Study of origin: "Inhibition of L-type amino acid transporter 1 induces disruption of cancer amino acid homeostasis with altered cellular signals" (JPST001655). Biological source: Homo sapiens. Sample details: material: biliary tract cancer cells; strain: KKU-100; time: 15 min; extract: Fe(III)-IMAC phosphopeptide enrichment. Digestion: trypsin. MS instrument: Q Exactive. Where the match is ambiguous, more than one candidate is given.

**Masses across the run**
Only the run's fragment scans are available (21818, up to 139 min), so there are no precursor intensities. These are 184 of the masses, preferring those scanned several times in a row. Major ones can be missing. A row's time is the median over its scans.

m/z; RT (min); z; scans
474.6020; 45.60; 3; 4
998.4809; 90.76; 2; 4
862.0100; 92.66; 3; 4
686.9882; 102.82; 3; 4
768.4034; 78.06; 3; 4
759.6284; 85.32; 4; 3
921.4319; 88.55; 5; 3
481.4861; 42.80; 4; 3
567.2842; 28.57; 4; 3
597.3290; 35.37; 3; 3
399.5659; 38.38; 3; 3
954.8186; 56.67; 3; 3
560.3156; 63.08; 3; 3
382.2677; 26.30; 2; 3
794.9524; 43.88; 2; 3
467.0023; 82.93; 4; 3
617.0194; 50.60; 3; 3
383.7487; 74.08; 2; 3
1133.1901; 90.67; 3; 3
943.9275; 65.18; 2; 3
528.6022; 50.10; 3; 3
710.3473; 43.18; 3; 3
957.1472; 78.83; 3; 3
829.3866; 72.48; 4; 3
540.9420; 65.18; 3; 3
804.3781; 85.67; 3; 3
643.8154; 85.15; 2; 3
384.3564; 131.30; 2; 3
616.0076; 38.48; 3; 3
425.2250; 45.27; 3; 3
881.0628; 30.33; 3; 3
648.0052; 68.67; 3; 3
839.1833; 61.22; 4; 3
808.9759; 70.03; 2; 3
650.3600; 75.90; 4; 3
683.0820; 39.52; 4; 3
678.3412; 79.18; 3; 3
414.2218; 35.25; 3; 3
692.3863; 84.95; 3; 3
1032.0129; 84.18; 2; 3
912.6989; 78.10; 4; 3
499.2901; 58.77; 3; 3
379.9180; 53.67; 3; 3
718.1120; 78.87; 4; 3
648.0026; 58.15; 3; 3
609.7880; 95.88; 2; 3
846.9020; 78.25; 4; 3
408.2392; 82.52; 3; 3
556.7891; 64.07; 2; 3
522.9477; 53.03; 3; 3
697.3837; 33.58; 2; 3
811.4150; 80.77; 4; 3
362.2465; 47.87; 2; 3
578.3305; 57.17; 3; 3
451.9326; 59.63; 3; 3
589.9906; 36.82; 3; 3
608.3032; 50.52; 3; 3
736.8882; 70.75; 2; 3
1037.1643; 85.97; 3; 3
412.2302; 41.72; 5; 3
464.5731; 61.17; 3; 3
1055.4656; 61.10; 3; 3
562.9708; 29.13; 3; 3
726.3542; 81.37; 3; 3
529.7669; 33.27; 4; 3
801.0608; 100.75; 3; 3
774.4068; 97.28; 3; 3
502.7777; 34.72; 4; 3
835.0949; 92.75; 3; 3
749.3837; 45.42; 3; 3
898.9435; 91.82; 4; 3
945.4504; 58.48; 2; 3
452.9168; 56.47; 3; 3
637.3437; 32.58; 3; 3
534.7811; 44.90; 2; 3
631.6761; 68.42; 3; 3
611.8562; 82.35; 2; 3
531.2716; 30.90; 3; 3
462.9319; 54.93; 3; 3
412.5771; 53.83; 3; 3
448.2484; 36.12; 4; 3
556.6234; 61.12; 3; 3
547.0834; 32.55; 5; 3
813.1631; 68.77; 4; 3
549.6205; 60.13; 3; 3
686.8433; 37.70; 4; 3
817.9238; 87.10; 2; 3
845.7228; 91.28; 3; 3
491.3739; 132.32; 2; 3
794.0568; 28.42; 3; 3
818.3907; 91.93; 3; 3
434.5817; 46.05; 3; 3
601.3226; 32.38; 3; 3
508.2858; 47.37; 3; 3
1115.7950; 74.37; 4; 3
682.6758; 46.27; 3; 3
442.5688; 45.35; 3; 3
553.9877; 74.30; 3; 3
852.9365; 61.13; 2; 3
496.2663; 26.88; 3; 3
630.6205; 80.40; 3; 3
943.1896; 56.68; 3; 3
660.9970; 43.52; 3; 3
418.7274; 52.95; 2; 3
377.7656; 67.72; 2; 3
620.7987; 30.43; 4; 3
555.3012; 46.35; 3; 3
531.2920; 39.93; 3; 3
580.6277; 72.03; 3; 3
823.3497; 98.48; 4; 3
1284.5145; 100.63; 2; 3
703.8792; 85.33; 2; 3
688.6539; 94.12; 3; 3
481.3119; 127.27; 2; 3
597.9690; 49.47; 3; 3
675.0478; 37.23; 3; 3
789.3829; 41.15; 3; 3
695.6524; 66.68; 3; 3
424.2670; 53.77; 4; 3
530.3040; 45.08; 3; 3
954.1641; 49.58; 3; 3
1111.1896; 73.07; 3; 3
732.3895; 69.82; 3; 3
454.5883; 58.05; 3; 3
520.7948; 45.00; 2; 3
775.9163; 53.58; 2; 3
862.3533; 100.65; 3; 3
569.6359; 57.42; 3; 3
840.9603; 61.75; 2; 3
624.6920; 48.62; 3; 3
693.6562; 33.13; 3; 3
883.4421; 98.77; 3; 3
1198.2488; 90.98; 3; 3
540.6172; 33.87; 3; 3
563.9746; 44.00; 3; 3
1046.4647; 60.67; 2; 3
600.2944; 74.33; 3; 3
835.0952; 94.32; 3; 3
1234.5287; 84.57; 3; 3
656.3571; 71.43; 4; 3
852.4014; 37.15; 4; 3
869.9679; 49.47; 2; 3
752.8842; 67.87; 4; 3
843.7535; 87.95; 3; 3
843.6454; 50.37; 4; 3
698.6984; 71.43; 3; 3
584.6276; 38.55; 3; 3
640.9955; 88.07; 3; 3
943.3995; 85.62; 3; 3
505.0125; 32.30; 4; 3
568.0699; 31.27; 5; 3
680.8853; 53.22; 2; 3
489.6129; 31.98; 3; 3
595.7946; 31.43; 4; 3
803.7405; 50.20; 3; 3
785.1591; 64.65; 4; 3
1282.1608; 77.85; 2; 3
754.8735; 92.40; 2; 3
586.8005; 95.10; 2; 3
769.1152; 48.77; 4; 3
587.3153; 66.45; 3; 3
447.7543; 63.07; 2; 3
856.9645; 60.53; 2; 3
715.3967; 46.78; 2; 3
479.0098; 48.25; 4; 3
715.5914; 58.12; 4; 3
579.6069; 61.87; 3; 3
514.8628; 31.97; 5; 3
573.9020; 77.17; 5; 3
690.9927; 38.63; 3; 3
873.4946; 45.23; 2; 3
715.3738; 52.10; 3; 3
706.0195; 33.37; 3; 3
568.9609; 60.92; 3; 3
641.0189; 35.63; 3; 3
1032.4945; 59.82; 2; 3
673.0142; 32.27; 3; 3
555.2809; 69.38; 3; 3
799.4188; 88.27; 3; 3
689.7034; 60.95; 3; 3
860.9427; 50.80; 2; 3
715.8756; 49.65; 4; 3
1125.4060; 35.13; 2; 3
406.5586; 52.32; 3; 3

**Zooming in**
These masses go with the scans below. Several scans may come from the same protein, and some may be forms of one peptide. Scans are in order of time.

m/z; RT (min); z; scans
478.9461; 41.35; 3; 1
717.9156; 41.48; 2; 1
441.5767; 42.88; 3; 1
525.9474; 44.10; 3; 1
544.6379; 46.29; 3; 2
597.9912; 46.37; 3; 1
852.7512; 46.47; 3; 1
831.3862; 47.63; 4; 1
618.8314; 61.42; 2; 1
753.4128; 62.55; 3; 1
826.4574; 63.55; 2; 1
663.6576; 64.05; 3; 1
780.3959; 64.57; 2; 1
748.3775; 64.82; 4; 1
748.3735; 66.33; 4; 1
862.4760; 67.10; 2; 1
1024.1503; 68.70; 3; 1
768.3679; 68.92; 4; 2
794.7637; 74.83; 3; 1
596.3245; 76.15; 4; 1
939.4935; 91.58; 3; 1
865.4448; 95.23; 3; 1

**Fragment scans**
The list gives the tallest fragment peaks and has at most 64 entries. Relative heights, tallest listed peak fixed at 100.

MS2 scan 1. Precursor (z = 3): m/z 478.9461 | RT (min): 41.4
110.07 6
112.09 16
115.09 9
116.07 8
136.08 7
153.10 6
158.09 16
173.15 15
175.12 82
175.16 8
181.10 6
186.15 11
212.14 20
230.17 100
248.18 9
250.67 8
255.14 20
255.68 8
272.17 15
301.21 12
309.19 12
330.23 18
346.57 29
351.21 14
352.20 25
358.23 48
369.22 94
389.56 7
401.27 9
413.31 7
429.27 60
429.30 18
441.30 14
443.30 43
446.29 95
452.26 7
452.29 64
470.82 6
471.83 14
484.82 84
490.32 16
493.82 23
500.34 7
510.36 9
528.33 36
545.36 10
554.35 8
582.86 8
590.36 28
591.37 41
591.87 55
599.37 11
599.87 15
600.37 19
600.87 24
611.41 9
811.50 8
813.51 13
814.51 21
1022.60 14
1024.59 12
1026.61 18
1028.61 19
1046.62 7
Assignments: {"230.17": "cleaved tag", "446.29": "precursor-H3PO4+++", "369.22": "y3", "484.82": "b5-H3PO4++", "175.12": "y1", "429.27": "b2", "358.23": "b1", "443.30": "b4++", "528.33": "b3", "352.20": "y3-NH3", "255.14": "y2-NH3", "330.23": "a1", "112.09": "imm. R-NH3", "158.09": "y1-NH3", "490.32": "y7-H3PO4++", "272.17": "y2", "351.21": "y3-H2O", "401.27": "a2", "452.26": "y4-H3PO4", "500.34": "a3"}
Rank 1: [TMT6plex]-QAVK[TMT6plex]T[Phospho]PPR 0.99
Protein: Isoform 2 of Bromodomain-containing protein 8 (BRD8, Q9H0E9-2) (or a close relative)

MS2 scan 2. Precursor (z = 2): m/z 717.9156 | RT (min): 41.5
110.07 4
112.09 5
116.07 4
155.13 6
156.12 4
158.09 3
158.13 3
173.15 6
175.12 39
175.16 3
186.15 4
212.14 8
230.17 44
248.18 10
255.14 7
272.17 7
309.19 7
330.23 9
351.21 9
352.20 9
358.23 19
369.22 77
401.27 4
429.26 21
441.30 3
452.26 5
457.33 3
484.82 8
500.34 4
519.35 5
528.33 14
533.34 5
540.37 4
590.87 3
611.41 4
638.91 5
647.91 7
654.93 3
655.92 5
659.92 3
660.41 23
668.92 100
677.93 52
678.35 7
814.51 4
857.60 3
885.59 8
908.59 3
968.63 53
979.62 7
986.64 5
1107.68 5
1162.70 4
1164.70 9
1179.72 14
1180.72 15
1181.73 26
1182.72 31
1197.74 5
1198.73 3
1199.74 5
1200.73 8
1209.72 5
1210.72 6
Same neutral mass as scan 1, at another charge and at about the same time. The peaks in common include that scan's b1, b2, b3, y1, y2 and y3.
Assignments: {"668.92": "precursor-H3PO4++", "369.22": "y3", "968.63": "b5-H3PO4", "230.17": "cleaved tag", "175.12": "y1", "429.26": "b2", "358.23": "b1", "528.33": "b3", "351.21": "y3-H2O", "330.23": "a1", "352.20": "y3-NH3", "885.59": "b4", "484.82": "b5-H3PO4++", "255.14": "y2-NH3", "979.62": "y7-H3PO4", "272.17": "y2", "112.09": "imm. R-NH3", "452.26": "y4-H3PO4", "533.34": "b6-H3PO4++", "401.27": "a2", "500.34": "a3", "158.09": "y1-NH3", "857.60": "a4", "457.33": "internal VK[TMT6plex]", "908.59": "y6-H3PO4"}
Rank 1: [TMT6plex]-QAVK[TMT6plex]T[Phospho]PPR 0.99
Protein: Isoform 2 of Bromodomain-containing protein 8 (BRD8, Q9H0E9-2) (or a close relative)

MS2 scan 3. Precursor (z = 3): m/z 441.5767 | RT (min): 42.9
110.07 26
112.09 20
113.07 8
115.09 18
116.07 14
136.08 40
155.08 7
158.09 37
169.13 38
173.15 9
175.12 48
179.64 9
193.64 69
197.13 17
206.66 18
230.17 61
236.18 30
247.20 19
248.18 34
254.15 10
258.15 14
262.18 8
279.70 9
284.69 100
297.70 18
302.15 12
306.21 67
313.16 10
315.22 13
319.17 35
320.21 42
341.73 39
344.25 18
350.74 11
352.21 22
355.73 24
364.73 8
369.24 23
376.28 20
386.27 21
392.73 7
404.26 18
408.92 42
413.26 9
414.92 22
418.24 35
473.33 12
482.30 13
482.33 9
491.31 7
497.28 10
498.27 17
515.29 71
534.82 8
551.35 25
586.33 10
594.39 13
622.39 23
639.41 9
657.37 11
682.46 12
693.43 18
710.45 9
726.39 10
Assignments: {"284.69": "b3-H3PO4++", "515.29": "y5", "193.64": "b1++", "230.17": "cleaved tag", "175.12": "y1", "320.21": "b4-H3PO4++", "408.92": "precursor-H3PO4+++", "169.13": "internal PV-CO", "158.09": "y1-NH3", "418.24": "y4", "319.17": "y3", "355.73": "b5-H3PO4++", "386.27": "b1", "112.09": "imm. R-NH3", "404.26": "b6-H3PO4++", "498.27": "y5-NH3", "197.13": "internal PV", "258.15": "y5++", "482.30": "b8-H3PO4++", "302.15": "y3-NH3", "657.37": "y7", "254.15": "internal PVG", "497.28": "y5-H2O", "586.33": "y6", "726.39": "y8-H3PO4", "710.45": "b5-H3PO4", "482.33": "b2-NH3", "639.41": "b4-H3PO4"}
Rank 1: [TMT6plex]-RIS[Phospho]AAPVGSR 0.99
Protein: Phosphatidylinositol 4-phosphate 3-kinase C2 domain-containing subunit beta (PIK3C2B, O00750)

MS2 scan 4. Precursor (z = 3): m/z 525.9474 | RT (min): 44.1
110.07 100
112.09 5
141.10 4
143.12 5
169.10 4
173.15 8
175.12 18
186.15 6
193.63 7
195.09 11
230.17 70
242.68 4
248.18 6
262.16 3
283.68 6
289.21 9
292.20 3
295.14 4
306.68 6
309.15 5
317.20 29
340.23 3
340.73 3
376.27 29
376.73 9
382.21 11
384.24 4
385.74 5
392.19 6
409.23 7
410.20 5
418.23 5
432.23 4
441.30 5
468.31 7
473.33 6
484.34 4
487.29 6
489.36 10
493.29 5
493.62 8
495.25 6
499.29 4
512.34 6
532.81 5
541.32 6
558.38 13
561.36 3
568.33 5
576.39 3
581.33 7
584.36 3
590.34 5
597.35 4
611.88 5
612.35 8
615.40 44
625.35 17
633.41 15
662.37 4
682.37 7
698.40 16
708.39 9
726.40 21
Assignments: {"110.07": "imm. H", "230.17": "cleaved tag", "615.40": "y4-H3PO4", "376.27": "y1", "317.20": "b1", "726.40": "b6", "625.35": "b5", "698.40": "a6", "558.38": "y3-H3PO4", "195.09": "internal HG", "489.36": "y2", "708.39": "b6-H2O", "289.21": "a1", "376.73": "y5-H3PO4++", "581.33": "y10-H3PO4++", "495.25": "b9-H3PO4++", "309.15": "internal PPGG", "532.81": "y9-H3PO4++", "568.33": "b4", "410.20": "internal PPGGT", "493.29": "precursor-H3PO4+++", "597.35": "a5", "432.23": "b7++"}
Rank 1: [TMT6plex]-SPPGGTHGS[Phospho]LK[TMT6plex] 0.98
Protein: Adhesion G protein-coupled receptor L1 (ADGRL1, O94910)

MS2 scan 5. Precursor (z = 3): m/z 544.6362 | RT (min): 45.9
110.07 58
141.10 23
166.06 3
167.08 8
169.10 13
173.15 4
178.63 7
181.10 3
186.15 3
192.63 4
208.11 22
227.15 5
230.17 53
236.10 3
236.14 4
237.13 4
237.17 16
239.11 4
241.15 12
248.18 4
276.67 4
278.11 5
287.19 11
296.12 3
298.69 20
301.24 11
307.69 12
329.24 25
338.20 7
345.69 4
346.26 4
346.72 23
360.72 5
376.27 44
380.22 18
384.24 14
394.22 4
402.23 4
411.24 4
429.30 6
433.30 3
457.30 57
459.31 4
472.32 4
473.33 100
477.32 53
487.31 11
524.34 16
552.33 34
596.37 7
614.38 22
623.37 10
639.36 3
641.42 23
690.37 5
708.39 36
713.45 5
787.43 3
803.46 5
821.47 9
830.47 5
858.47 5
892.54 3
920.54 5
Assignments: {"110.07": "imm. H", "457.30": "b2", "230.17": "cleaved tag", "477.32": "y2", "376.27": "y1", "329.24": "b1", "614.38": "y3", "298.69": "y3-H2O++", "307.69": "y3++", "301.24": "a1", "623.37": "b4-H3PO4", "821.47": "b6-H3PO4", "596.37": "y3-H2O", "429.30": "a2", "713.45": "y4", "920.54": "b7-H3PO4", "459.31": "y2-H2O"}
Rank 1: [TMT6plex]-VQPS[Phospho]PTVHTK[TMT6plex] 0.95 / [TMT6plex]-VQPSPT[Phospho]VHTK[TMT6plex] 0.05
Protein: Mitotic checkpoint serine/threonine-protein kinase BUB1 (BUB1, O43683)

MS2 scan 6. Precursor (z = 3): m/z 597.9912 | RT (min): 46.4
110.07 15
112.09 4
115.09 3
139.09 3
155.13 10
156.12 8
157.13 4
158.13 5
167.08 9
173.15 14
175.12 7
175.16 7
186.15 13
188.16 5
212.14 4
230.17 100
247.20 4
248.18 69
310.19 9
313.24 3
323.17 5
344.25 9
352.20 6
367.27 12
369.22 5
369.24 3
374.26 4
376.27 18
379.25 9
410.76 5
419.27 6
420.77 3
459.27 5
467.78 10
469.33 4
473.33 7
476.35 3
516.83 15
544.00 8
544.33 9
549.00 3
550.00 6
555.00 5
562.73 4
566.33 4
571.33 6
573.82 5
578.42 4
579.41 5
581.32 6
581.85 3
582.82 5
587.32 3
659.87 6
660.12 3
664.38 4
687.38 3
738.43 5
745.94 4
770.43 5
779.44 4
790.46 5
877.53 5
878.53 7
Assignments: {"230.17": "cleaved tag", "379.25": "b3-H3PO4++", "175.12": "y1", "352.20": "y3-NH3", "790.46": "y7", "369.22": "y3", "112.09": "imm. R-NH3"}
Rank 1: [TMT6plex]-SK[TMT6plex]T[Phospho]M[Oxidation]PPQVPPR 0.55 / [TMT6plex]-S[Phospho]K[TMT6plex]TM[Oxidation]PPQVPPR 0.30
Protein: Phosphatidylinositol 4-phosphate 3-kinase C2 domain-containing subunit beta (PIK3C2B, O00750)

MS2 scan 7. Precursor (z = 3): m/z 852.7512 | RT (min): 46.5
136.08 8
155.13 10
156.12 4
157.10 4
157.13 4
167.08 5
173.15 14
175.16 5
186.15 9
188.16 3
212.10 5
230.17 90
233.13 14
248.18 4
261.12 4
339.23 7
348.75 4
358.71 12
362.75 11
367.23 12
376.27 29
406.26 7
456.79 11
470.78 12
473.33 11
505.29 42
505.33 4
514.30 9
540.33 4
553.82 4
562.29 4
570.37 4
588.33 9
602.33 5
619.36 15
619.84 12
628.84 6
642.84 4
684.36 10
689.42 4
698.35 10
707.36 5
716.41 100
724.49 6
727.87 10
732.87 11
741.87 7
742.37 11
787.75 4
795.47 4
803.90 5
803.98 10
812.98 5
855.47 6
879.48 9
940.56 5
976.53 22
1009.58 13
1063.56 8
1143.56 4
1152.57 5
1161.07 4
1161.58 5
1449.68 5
Assignments: {"716.41": "y4", "230.17": "cleaved tag", "505.29": "b5-H3PO4++", "376.27": "y1", "976.53": "y6", "619.36": "y3", "233.13": "internal PY-CO", "1009.58": "b5-H3PO4", "367.23": "b1", "358.71": "y4++", "470.78": "b4++", "362.75": "b2++", "742.37": "b9-H3PO4++ iso1", "698.35": "b8-H3PO4++", "879.48": "y5", "136.08": "imm. Y", "1063.56": "y7", "741.87": "b9-H3PO4++", "339.23": "a1", "406.26": "b3++", "724.49": "b2", "212.10": "internal PN", "602.33": "y3-NH3", "940.56": "b4", "1449.68": "y10", "553.82": "b6-H3PO4++", "261.12": "internal PY"}
Rank 1: [TMT6plex]-HK[TMT6plex]SES[Phospho]PC[Carbamidomethyl]ESPYPNEK[TMT6plex] 0.98
Protein: THO complex subunit 2 (THOC2, Q8NI27)

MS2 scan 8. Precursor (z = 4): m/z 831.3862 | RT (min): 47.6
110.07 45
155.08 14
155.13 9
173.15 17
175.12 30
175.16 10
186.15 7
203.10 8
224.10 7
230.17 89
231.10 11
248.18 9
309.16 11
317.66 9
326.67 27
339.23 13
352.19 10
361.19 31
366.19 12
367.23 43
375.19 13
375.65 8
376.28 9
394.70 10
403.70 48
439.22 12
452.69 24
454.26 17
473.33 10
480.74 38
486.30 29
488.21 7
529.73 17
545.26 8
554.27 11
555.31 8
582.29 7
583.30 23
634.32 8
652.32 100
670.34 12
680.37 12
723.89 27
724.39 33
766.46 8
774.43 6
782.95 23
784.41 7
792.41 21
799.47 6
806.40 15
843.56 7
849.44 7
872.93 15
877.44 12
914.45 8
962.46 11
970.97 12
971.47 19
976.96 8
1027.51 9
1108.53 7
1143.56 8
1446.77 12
Assignments: {"652.32": "b4-H3PO4", "230.17": "cleaved tag", "403.70": "b6-H3PO4++", "110.07": "imm. H", "367.23": "b1", "724.39": "y10++ iso1", "175.12": "y1", "486.30": "y4", "326.67": "b4-H3PO4++", "723.89": "y10++", "452.69": "b6++", "583.30": "b3", "792.41": "y11++", "454.26": "b2", "529.73": "b8-H2O++", "806.40": "b6-H3PO4", "155.08": "internal PG", "375.19": "b5-H3PO4++", "339.23": "a1", "439.22": "b7-H3PO4++", "877.44": "b7-H3PO4", "1446.77": "y10", "680.37": "y9++", "231.10": "internal TE", "554.27": "b9-H3PO4++", "375.65": "b4++", "555.31": "a3", "203.10": "internal TE-CO", "488.21": "b7++", "843.56": "y5"}
Rank 1: [TMT6plex]-HSES[Phospho]PGATELNM[Oxidation]C[Carbamidomethyl]HSNC[Carbamidomethyl]QNK[TMT6plex]PTLR 0.99
Protein: Mis18-binding protein 1 (MIS18BP1, Q6P0N0)

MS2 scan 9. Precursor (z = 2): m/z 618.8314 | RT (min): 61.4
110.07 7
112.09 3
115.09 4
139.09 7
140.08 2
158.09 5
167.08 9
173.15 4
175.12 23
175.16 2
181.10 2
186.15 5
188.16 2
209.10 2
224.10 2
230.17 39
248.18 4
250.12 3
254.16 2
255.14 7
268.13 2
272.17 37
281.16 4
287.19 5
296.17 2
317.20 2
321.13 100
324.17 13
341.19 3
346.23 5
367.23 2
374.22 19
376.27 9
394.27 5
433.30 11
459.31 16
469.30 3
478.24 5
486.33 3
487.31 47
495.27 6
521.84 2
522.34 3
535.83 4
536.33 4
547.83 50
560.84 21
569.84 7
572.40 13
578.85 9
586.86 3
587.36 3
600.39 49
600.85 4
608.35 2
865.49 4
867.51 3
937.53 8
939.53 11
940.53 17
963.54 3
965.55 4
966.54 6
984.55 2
Assignments: {"600.39": "b4", "487.31": "b3", "230.17": "cleaved tag", "272.17": "y2", "175.12": "y1", "374.22": "b2", "459.31": "a3", "572.40": "a4", "569.84": "precursor-H3PO4++", "255.14": "y2-NH3", "158.09": "y1-NH3", "346.23": "a2", "287.19": "b1", "341.19": "y3-H3PO4", "112.09": "imm. R-NH3", "867.51": "b7-H3PO4", "469.30": "b3-H2O", "254.16": "y2-H2O"}
Rank 1: [TMT6plex]-GSLLPTS[Phospho]PR 0.95
Protein: Isoform 2 of Bromodomain-containing protein 8 (BRD8, Q9H0E9-2) (or a close relative)

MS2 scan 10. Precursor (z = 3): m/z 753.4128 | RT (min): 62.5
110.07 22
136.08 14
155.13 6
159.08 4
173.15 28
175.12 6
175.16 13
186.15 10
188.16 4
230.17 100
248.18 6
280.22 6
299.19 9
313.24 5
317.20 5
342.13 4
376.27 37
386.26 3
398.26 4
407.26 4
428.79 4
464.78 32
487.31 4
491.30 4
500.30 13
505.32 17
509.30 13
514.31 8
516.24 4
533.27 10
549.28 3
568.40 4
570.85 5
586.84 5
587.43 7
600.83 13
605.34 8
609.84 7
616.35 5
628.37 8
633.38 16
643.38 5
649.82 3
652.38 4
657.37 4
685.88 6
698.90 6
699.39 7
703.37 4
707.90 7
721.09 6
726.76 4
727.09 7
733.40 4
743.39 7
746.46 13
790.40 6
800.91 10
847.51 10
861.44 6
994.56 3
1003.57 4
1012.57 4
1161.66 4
Assignments: {"230.17": "cleaved tag", "376.27": "y1", "505.32": "y2", "633.38": "y3", "500.30": "b5-H3PO4++", "600.83": "b7-H3PO4++", "746.46": "y4", "847.51": "y5", "707.90": "b9-H3PO4++", "616.35": "y3-NH3", "1161.66": "y8", "703.37": "y10++", "487.31": "y2-H2O", "398.26": "b2-H3PO4", "657.37": "b8-H3PO4++", "649.82": "b7++", "549.28": "b5++"}
Rank 1: [TMT6plex]-S[Phospho]VK[TMT6plex]EDSNLTLQEK[TMT6plex] 0.95 / [TMT6plex]-SVK[TMT6plex]EDS[Phospho]NLTLQEK[TMT6plex] 0.05
Protein: Ras GTPase-activating-like protein IQGAP1 (IQGAP1, P46940)

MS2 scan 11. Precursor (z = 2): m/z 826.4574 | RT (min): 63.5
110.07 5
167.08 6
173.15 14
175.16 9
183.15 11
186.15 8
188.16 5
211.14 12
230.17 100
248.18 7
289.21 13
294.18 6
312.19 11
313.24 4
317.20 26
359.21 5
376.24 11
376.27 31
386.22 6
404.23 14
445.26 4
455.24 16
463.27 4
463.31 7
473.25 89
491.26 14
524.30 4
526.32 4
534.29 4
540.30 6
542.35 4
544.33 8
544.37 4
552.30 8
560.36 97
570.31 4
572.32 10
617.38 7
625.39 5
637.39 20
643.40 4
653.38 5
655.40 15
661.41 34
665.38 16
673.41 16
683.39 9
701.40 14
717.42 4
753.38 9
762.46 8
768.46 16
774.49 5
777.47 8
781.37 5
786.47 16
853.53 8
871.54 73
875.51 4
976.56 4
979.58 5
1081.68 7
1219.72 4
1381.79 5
Assignments: {"230.17": "cleaved tag", "560.36": "y3", "473.25": "b3-H3PO4", "871.54": "y6", "661.41": "y4", "376.27": "y1", "317.20": "b1", "404.23": "b2", "289.21": "a1", "211.14": "internal PI", "183.15": "internal PI-CO", "376.24": "a2", "312.19": "internal PLT", "683.39": "b5-H3PO4", "853.53": "y6-H2O", "777.47": "precursor-H3PO4++", "463.31": "y2", "1081.68": "y8", "294.18": "internal PLT-H2O", "386.22": "b2-H2O", "781.37": "b5", "774.49": "y5", "643.40": "y4-H2O", "542.35": "y3-H2O", "570.31": "b4-H3PO4"}
Rank 1: [TMT6plex]-SSS[Phospho]PIPLTPSK[TMT6plex] 0.99
Protein: MSL complex subunit 3 (MSL3, Q8N5Y2)

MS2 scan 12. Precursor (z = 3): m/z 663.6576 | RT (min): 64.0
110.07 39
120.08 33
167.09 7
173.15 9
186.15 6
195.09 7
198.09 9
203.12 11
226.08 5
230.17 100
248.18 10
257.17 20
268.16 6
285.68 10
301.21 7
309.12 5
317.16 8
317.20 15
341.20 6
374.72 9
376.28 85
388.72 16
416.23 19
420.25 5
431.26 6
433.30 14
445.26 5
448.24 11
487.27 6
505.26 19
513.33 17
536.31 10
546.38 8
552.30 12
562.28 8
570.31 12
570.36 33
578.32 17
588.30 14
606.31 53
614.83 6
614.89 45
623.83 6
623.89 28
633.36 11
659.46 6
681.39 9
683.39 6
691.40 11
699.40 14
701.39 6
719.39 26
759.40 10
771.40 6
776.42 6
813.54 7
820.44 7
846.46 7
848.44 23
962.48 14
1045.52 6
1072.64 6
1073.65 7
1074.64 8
Assignments: {"230.17": "cleaved tag", "376.28": "y1", "606.31": "b4", "110.07": "imm. H", "570.36": "y3", "120.08": "imm. F", "719.39": "b5", "848.44": "b6", "257.17": "y2++", "505.26": "b3", "578.32": "a4", "513.33": "y2", "317.20": "b1", "962.48": "b7", "588.30": "b4-H2O", "699.40": "y4", "691.40": "a5", "448.24": "b2", "285.68": "y3++", "681.39": "y4-H2O", "820.44": "a6", "167.09": "internal GH-CO", "846.46": "y5", "195.09": "internal GH", "1045.52": "b8-H3PO4", "341.20": "y4-H2O++", "701.39": "b5-H2O", "420.25": "a2"}
Rank 1: [TMT6plex]-SMGTLENT[Phospho]FEGHK[TMT6plex] 0.99
Protein: Mis18-binding protein 1 (MIS18BP1, Q6P0N0)

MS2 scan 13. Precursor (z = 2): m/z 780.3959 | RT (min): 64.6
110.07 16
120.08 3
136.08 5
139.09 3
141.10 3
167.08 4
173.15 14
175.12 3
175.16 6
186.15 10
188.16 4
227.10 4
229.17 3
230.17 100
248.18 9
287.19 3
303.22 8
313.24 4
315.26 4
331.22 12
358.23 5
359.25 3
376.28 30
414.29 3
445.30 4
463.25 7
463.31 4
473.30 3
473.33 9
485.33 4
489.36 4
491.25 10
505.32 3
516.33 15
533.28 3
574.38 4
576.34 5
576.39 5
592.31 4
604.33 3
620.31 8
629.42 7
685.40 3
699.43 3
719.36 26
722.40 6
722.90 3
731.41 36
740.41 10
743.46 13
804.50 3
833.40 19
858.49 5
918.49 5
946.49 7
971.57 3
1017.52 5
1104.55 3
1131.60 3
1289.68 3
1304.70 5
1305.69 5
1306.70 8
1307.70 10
Assignments: {"230.17": "cleaved tag", "731.41": "precursor-H3PO4++", "376.28": "y1", "719.36": "b4", "833.40": "b5", "516.33": "y3-H3PO4", "743.46": "y5-H3PO4", "331.22": "b1", "491.25": "b2", "303.22": "a1", "629.42": "y4-H3PO4", "946.49": "b6", "463.25": "a2", "858.49": "y6-H3PO4", "918.49": "a6", "1017.52": "b7", "576.34": "a3", "445.30": "y2-H3PO4", "604.33": "b3", "1131.60": "y8-H3PO4", "359.25": "y1-NH3", "971.57": "y7-H3PO4"}
Rank 1: [TMT6plex]-TC[Carbamidomethyl]LDNLAS[Phospho]K[TMT6plex] 0.99
Protein: Ras GTPase-activating-like protein IQGAP1 (IQGAP1, P46940)

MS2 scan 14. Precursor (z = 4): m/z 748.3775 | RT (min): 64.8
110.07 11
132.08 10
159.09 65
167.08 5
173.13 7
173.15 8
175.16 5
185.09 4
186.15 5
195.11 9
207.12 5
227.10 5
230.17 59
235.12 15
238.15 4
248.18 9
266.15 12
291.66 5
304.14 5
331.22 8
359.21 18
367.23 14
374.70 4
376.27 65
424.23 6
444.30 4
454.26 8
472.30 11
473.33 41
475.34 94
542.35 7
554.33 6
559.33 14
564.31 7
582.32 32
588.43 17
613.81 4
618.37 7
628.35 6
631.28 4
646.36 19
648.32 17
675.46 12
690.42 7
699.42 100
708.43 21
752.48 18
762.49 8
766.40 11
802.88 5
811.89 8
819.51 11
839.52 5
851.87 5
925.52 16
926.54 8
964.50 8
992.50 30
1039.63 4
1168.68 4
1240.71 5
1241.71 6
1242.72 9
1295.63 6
Assignments: {"475.34": "y2", "376.27": "y1", "159.09": "imm. W", "230.17": "cleaved tag", "582.32": "b3", "992.50": "b7", "588.43": "y3", "648.32": "b10-H3PO4++", "235.12": "internal PH", "367.23": "b1", "266.15": "internal PPA", "675.46": "y4", "819.51": "y6", "110.07": "imm. H", "766.40": "b5", "195.11": "internal PP", "811.89": "b13-H3PO4++", "454.26": "b2", "964.50": "a7", "762.49": "y5", "564.31": "b3-H2O", "1295.63": "b10-H3PO4", "554.33": "a3", "291.66": "b3++", "227.10": "internal PE", "207.12": "internal PH-CO", "167.08": "internal PS-H2O", "851.87": "b13-H2O++", "374.70": "b5-H2O++", "613.81": "b9++", "185.09": "internal PS"}
Rank 1: [TMT6plex]-HSQPSPEPHS[Phospho]PTEPPAWGSSIVK[TMT6plex] 0.95
Protein: DENN domain-containing protein 4C (DENND4C, Q5VZ89)

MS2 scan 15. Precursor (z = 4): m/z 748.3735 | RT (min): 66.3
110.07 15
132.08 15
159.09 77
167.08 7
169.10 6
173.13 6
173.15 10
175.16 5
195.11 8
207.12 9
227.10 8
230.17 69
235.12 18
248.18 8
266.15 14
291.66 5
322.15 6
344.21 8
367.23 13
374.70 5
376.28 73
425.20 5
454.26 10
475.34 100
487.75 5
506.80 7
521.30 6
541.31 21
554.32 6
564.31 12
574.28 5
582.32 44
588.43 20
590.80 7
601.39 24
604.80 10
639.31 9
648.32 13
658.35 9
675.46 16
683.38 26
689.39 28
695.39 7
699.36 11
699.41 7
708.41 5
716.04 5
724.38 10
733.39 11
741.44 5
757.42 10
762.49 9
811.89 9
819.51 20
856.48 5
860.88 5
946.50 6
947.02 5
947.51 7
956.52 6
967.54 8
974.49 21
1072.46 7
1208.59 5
The same precursor as scan 14, but 2 min later. A modification may sit on another residue here, which would move the fragments between the two sites. Shared peaks include scan 14's b3, b3++, y1, y2, y3, y4, y5 and y6.
Assignments: {"475.34": "y2", "159.09": "imm. W", "376.28": "y1", "230.17": "cleaved tag", "582.32": "b3", "974.49": "b7-H3PO4", "819.51": "y6", "588.43": "y3", "235.12": "internal PH", "675.46": "y4", "110.07": "imm. H", "266.15": "internal PPA", "367.23": "b1", "648.32": "b10-H3PO4++", "564.31": "b3-H2O", "604.80": "b9-H3PO4++", "454.26": "b2", "811.89": "b13-H3PO4++", "762.49": "y5", "207.12": "internal PH-CO", "195.11": "internal PP", "227.10": "internal PE", "1072.46": "b7", "554.32": "a3", "322.15": "internal PHS", "169.10": "internal PA", "1208.59": "b9-H3PO4", "374.70": "b5-H3PO4++", "425.20": "internal PTEP", "860.88": "b13++", "291.66": "b3++", "487.75": "b7-H3PO4++"}
Rank 1: [TMT6plex]-HSQPS[Phospho]PEPHSPTEPPAWGSSIVK[TMT6plex] 0.99
Protein: DENN domain-containing protein 4C (DENND4C, Q5VZ89)

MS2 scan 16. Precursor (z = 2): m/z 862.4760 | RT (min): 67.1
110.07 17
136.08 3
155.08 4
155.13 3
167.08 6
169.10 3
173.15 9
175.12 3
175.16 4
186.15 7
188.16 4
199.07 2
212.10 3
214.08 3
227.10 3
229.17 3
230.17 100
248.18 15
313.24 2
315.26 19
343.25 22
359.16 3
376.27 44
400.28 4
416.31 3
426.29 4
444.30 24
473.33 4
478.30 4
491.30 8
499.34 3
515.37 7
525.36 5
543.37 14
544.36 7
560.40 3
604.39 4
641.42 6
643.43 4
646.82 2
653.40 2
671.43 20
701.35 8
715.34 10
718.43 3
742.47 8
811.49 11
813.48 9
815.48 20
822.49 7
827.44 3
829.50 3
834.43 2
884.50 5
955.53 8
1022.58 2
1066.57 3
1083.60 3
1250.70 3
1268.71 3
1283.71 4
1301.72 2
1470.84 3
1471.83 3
Assignments: {"230.17": "cleaved tag", "376.27": "y1", "444.30": "b2", "343.25": "b1", "671.43": "b4", "815.48": "y5", "315.26": "a1", "543.37": "b3", "811.49": "b6-H3PO4", "813.48": "precursor-H3PO4++", "491.30": "y2", "955.53": "y7-H3PO4", "742.47": "b5", "515.37": "a3", "884.50": "y6-H3PO4", "525.36": "b3-H2O", "1283.71": "y10-H3PO4", "604.39": "y3", "426.29": "b2-H2O", "643.43": "a4", "718.43": "y4", "1250.70": "b10-H3PO4", "212.10": "internal PN", "416.31": "a2", "1083.60": "y8-H3PO4", "1022.58": "b8-H3PO4"}
Rank 1: [TMT6plex]-ITVQAS[Phospho]PNLDK[TMT6plex] 0.99
Protein: Mitogen-activated protein kinase kinase kinase 21 (MAP3K21, Q5TCX8)

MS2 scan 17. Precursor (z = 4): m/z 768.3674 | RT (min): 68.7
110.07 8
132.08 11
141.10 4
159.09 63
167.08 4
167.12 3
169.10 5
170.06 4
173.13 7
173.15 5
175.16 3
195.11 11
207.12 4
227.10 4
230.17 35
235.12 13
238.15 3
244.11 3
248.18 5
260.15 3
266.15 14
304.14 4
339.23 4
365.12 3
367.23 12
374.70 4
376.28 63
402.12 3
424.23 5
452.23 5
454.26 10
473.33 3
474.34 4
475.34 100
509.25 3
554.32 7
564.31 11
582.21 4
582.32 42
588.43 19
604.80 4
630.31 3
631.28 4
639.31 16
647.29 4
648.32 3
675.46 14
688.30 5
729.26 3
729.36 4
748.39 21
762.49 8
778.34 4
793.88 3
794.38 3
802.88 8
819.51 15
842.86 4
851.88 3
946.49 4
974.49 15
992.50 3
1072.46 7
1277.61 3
Relative to scan 14, the neutral mass is about 79.96 Da heavier. Recurring here: that scan's b2, b3, y1, y2, y3, y4, y5 and y6. Moved by the same mass: scan 14's b7 to 1072.46.
Assignments: {"475.34": "y2", "159.09": "imm. W", "376.28": "y1", "582.32": "b3", "230.17": "cleaved tag", "748.39": "b5-H3PO4", "588.43": "y3", "974.49": "b7-H3PO4", "819.51": "y6", "675.46": "y4", "266.15": "internal PPA", "235.12": "internal PH", "367.23": "b1", "564.31": "b3-H2O", "195.11": "internal PP", "454.26": "b2", "762.49": "y5", "110.07": "imm. H", "554.32": "a3", "1072.46": "b7", "169.10": "internal PA", "452.23": "internal PPAW", "688.30": "b10-H3PO4++", "227.10": "internal PE", "141.10": "internal PA-CO", "604.80": "b9-H3PO4++", "207.12": "internal PH-CO", "339.23": "a1", "374.70": "b5-H3PO4++", "244.11": "internal WG", "167.12": "internal PP-CO", "402.12": "internal PHS[Phospho]", "851.88": "b13-H3PO4++", "509.25": "internal PPAWG", "729.26": "internal PHS[Phospho]PTE"}
Rank 1: [TMT6plex]-HSQPS[Phospho]PEPHS[Phospho]PTEPPAWGSSIVK[TMT6plex] 0.85 / [TMT6plex]-HSQPS[Phospho]PEPHSPT[Phospho]EPPAWGSSIVK[TMT6plex] 0.10
Protein: DENN domain-containing protein 4C (DENND4C, Q5VZ89)

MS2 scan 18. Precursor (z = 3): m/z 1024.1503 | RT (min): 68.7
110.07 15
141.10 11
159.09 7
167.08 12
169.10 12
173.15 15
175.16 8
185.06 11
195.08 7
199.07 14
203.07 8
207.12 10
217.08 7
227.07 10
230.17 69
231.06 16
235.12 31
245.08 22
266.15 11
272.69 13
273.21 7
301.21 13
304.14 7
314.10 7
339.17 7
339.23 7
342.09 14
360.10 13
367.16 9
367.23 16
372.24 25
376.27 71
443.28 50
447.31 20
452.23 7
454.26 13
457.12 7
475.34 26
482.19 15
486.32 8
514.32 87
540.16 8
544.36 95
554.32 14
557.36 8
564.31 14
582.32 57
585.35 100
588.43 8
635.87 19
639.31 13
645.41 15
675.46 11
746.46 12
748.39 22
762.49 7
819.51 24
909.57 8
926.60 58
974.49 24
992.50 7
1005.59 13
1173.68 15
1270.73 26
Same neutral mass as scan 17, at another charge and at about the same time. The peaks in common include scan 17's b2, b3, y1, y2, y3, y4, y5 and y6.
Assignments: {"376.27": "y1", "230.17": "cleaved tag", "582.32": "b3", "1270.73": "y10", "475.34": "y2", "974.49": "b7-H3PO4", "819.51": "y6", "748.39": "b5-H3PO4", "635.87": "y10++", "367.23": "b1", "1173.68": "y9", "110.07": "imm. H", "564.31": "b3-H2O", "554.32": "a3", "1005.59": "y7", "454.26": "b2", "675.46": "y4", "266.15": "internal PPA", "588.43": "y3", "159.09": "imm. W", "762.49": "y5", "452.23": "internal PPAW", "339.23": "a1"}
Rank 1: [TMT6plex]-HSQPS[Phospho]PEPHS[Phospho]PTEPPAWGSSIVK[TMT6plex] 0.55 / [TMT6plex]-HSQPSPEPHS[Phospho]PT[Phospho]EPPAWGSSIVK[TMT6plex] 0.40
Protein: DENN domain-containing protein 4C (DENND4C, Q5VZ89)

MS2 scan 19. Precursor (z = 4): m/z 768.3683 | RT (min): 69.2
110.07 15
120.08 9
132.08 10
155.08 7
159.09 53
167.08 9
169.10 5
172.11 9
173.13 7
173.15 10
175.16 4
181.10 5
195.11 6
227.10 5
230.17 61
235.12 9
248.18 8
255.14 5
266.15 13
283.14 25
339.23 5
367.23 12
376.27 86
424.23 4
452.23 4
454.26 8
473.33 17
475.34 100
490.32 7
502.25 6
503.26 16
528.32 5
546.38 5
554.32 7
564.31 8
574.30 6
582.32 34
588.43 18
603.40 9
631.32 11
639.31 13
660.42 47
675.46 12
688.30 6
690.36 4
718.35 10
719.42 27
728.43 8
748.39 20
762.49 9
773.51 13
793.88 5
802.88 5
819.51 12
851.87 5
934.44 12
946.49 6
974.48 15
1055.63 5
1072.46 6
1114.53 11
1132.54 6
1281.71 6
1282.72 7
The same precursor as scan 17. Shared peaks include that scan's b3, b7, y1, y2, y3, y4, y5 and y6.
Assignments: {"475.34": "y2", "376.27": "y1", "230.17": "cleaved tag", "159.09": "imm. W", "582.32": "b3", "748.39": "b5-H3PO4", "588.43": "y3", "110.07": "imm. H", "974.48": "b7-H3PO4", "266.15": "internal PPA", "819.51": "y6", "675.46": "y4", "367.23": "b1", "762.49": "y5", "235.12": "internal PH", "454.26": "b2", "564.31": "b3-H2O", "554.32": "a3", "195.11": "internal PP", "688.30": "b10-H3PO4++", "1072.46": "b7", "169.10": "internal PA", "227.10": "internal PE", "339.23": "a1", "851.87": "b13-H3PO4++", "452.23": "internal PPAW"}
Rank 1: [TMT6plex]-HSQPS[Phospho]PEPHS[Phospho]PTEPPAWGSSIVK[TMT6plex] 0.98
Protein: DENN domain-containing protein 4C (DENND4C, Q5VZ89)

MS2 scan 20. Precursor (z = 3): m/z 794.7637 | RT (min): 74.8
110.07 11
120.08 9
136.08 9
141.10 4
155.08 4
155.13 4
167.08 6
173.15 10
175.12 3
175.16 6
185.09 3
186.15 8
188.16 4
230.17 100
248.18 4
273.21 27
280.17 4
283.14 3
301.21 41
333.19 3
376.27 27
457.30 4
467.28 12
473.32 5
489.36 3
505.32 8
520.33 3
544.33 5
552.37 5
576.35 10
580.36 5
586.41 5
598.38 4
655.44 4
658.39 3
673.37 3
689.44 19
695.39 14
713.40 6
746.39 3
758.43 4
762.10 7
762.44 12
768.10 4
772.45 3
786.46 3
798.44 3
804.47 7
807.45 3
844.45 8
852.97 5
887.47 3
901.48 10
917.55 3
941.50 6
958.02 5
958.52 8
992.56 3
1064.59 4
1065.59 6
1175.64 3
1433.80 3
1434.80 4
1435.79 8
Assignments: {"230.17": "cleaved tag", "301.21": "b1", "376.27": "y1", "273.21": "a1", "689.44": "y4", "695.39": "b5-H3PO4", "762.44": "precursor-H3PO4+++ iso1", "467.28": "b3-H3PO4", "576.35": "y3", "505.32": "y2", "844.45": "y11-NH3++", "804.47": "y5", "762.10": "precursor-H3PO4+++", "580.36": "b4-H3PO4", "852.97": "y11++", "544.33": "internal GK[TMT6plex]E", "280.17": "y3-NH3++", "758.43": "y9-NH3++", "798.44": "b11-H3PO4++", "992.56": "y14-H3PO4++", "917.55": "y6", "673.37": "internal GK[TMT6plex]EE", "786.46": "y5-H2O", "1175.64": "y8"}
Rank 1: [TMT6plex]-APS[Phospho]IDGK[TMT6plex]EELDLAEK[TMT6plex] 0.99
Protein: Isoform 2 of Bromodomain-containing protein 8 (BRD8, Q9H0E9-2) (or a close relative)

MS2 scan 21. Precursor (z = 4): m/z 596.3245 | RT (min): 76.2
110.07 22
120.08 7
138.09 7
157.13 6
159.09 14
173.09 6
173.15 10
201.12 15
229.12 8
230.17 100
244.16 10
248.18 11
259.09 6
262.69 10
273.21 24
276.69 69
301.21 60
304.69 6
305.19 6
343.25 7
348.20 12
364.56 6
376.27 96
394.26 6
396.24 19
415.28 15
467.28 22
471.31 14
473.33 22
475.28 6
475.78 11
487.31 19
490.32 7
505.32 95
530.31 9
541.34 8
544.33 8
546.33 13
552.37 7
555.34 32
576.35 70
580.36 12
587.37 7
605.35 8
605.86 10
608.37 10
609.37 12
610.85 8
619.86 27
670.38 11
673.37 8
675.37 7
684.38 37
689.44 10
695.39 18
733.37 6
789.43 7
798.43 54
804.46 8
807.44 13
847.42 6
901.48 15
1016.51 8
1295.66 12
Same neutral mass as scan 20, in a different charge state. Recurring here: scan 20's b1, y1, y2, y3, y4 and y5.
Assignments: {"230.17": "cleaved tag", "376.27": "y1", "505.32": "y2", "576.35": "y3", "301.21": "b1", "798.43": "b11-H3PO4++", "684.38": "b9-H3PO4++", "555.34": "b7-H3PO4++", "619.86": "b8-H3PO4++", "273.21": "a1", "467.28": "b3-H3PO4", "487.31": "y2-H2O", "695.39": "b5-H3PO4", "415.28": "internal GK[TMT6plex]", "201.12": "internal ID-CO", "580.36": "b4-H3PO4", "689.44": "y4", "244.16": "y2-H2O++", "530.31": "internal DGK[TMT6plex]", "804.46": "y5", "229.12": "internal ID", "673.37": "internal GK[TMT6plex]EE", "544.33": "internal GK[TMT6plex]E", "847.42": "b11++", "733.37": "b9++", "259.09": "internal EE"}
Rank 1: [TMT6plex]-APS[Phospho]IDGK[TMT6plex]EELDLAEK[TMT6plex] 0.99
Protein: Isoform 2 of Bromodomain-containing protein 8 (BRD8, Q9H0E9-2) (or a close relative)

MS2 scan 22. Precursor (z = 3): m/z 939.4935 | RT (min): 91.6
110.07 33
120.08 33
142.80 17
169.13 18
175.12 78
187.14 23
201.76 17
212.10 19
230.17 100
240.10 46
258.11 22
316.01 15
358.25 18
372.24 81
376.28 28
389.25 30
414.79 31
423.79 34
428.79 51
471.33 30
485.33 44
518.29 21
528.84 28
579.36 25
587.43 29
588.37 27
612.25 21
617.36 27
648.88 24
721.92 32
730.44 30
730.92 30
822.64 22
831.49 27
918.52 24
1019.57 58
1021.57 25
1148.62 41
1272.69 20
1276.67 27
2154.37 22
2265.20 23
Assignments: {"230.17": "cleaved tag", "372.24": "b3-H3PO4++", "175.12": "y1", "1019.57": "y9", "428.79": "b4-H3PO4++", "240.10": "internal EQ-H2O", "485.33": "b5-H3PO4++", "1148.62": "y10", "721.92": "b9-H3PO4++", "730.44": "y6", "389.25": "y3", "587.43": "b1", "528.84": "b6-H3PO4++", "1276.67": "y11", "617.36": "y5", "831.49": "y7", "918.52": "y8", "258.11": "internal EQ", "518.29": "y4", "1272.69": "b19-H3PO4++"}
Rank 1: [TMT6plex]-K[TMT6plex]SS[Phospho]LLSEEQQETSTLVETIR 0.75 / [TMT6plex]-K[TMT6plex]S[Phospho]SLLSEEQQETSTLVETIR 0.20
Protein: DENN domain-containing protein 4C (DENND4C, Q5VZ89)

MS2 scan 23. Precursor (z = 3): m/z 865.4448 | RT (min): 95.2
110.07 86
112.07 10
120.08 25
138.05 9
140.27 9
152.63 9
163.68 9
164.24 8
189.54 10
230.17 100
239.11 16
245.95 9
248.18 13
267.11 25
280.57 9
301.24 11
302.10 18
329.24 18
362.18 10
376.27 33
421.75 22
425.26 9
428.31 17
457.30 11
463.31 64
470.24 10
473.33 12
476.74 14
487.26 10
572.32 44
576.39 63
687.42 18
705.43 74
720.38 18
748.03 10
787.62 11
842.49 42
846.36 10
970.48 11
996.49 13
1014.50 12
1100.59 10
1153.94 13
Assignments: {"230.17": "cleaved tag", "110.07": "imm. H", "705.43": "y4", "463.31": "y2", "576.39": "y3", "572.32": "b3", "842.49": "y5", "376.27": "y1", "267.11": "internal HQ[Deamidated]", "421.75": "y5++", "687.42": "y4-H2O", "329.24": "b1", "302.10": "internal GED", "239.11": "internal HQ[Deamidated]-CO", "1014.50": "b8-H3PO4", "457.30": "b2", "301.24": "a1"}
Rank 1: [TMT6plex]-VQDT[Phospho]SNTGLGEDIIHQ[Deamidated]LSK[TMT6plex] 0.90
Protein: WD repeat-containing protein 75 (WDR75, Q8IWA0)

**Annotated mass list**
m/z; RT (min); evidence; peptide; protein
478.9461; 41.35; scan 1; [TMT6plex]-QAVK[TMT6plex]T[Phospho]PPR; BRD8 (or a close relative)
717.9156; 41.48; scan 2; [TMT6plex]-QAVK[TMT6plex]T[Phospho]PPR; BRD8 (or a close relative)
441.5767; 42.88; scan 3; [TMT6plex]-RIS[Phospho]AAPVGSR; PIK3C2B
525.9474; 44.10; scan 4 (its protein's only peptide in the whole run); [TMT6plex]-SPPGGTHGS[Phospho]LK[TMT6plex]; ADGRL1 (rests on one peptide)
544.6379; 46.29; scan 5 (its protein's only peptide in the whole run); [TMT6plex]-VQPS[Phospho]PTVHTK[TMT6plex] (site uncertain); BUB1 (rests on one peptide)
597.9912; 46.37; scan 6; [TMT6plex]-SK[TMT6plex]T[Phospho]M[Oxidation]PPQVPPR (site uncertain); PIK3C2B
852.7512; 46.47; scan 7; [TMT6plex]-HK[TMT6plex]SES[Phospho]PC[Carbamidomethyl]ESPYPNEK[TMT6plex]; THOC2
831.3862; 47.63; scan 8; [TMT6plex]-HSES[Phospho]PGATELNM[Oxidation]C[Carbamidomethyl]HSNC[Carbamidomethyl]QNK[TMT6plex]PTLR; MIS18BP1
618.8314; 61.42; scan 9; [TMT6plex]-GSLLPTS[Phospho]PR; BRD8 (or a close relative)
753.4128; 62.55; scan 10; [TMT6plex]-S[Phospho]VK[TMT6plex]EDSNLTLQEK[TMT6plex] (site uncertain); IQGAP1
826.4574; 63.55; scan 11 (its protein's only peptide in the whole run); [TMT6plex]-SSS[Phospho]PIPLTPSK[TMT6plex]; MSL3 (rests on one peptide)
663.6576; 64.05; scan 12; [TMT6plex]-SMGTLENT[Phospho]FEGHK[TMT6plex]; MIS18BP1
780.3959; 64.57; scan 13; [TMT6plex]-TC[Carbamidomethyl]LDNLAS[Phospho]K[TMT6plex]; IQGAP1
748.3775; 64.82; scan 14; [TMT6plex]-HSQPSPEPHS[Phospho]PTEPPAWGSSIVK[TMT6plex]; DENND4C
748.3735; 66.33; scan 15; [TMT6plex]-HSQPS[Phospho]PEPHSPTEPPAWGSSIVK[TMT6plex]; DENND4C
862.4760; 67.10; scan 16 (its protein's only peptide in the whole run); [TMT6plex]-ITVQAS[Phospho]PNLDK[TMT6plex]; MAP3K21 (rests on one peptide)
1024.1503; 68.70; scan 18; [TMT6plex]-HSQPS[Phospho]PEPHS[Phospho]PTEPPAWGSSIVK[TMT6plex] (site uncertain); DENND4C
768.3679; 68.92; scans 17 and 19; [TMT6plex]-HSQPS[Phospho]PEPHS[Phospho]PTEPPAWGSSIVK[TMT6plex]; DENND4C
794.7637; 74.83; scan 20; [TMT6plex]-APS[Phospho]IDGK[TMT6plex]EELDLAEK[TMT6plex]; BRD8 (or a close relative)
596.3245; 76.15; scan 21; [TMT6plex]-APS[Phospho]IDGK[TMT6plex]EELDLAEK[TMT6plex]; BRD8 (or a close relative)
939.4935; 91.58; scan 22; [TMT6plex]-K[TMT6plex]SS[Phospho]LLSEEQQETSTLVETIR (site uncertain); DENND4C
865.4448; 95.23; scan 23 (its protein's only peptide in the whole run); [TMT6plex]-VQDT[Phospho]SNTGLGEDIIHQ[Deamidated]LSK[TMT6plex]; WDR75 (rests on one peptide)

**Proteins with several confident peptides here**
- Scans 1, 2, 9, 20 and 21: 3 peptides of Isoform 2 of Bromodomain-containing protein 8 (BRD8, Q9H0E9-2). These scans cover residues 171-178, 278-286 and 458-472 of its 951 residues. Each could also come from a close relative.
- Scans 3 and 6: 2 peptides of Phosphatidylinositol 4-phosphate 3-kinase C2 domain-containing subunit beta (PIK3C2B, O00750). These scans cover residues 277-287 and 306-315 of its 1634 residues.
- Scans 8 and 12: 2 peptides of Mis18-binding protein 1 (MIS18BP1, Q6P0N0). These scans cover residues 538-561 and 695-707 of its 1132 residues.
- Scans 10 and 13: 2 peptides of Ras GTPase-activating-like protein IQGAP1 (IQGAP1, P46940). These scans cover residues 1443-1455 and 1533-1541 of its 1657 residues.
- Scans 14, 15, 17, 18, 19 and 22: 2 peptides of DENN domain-containing protein 4C (DENND4C, Q5VZ89). These scans cover residues 964-986 and 1797-1816 of its 1909 residues.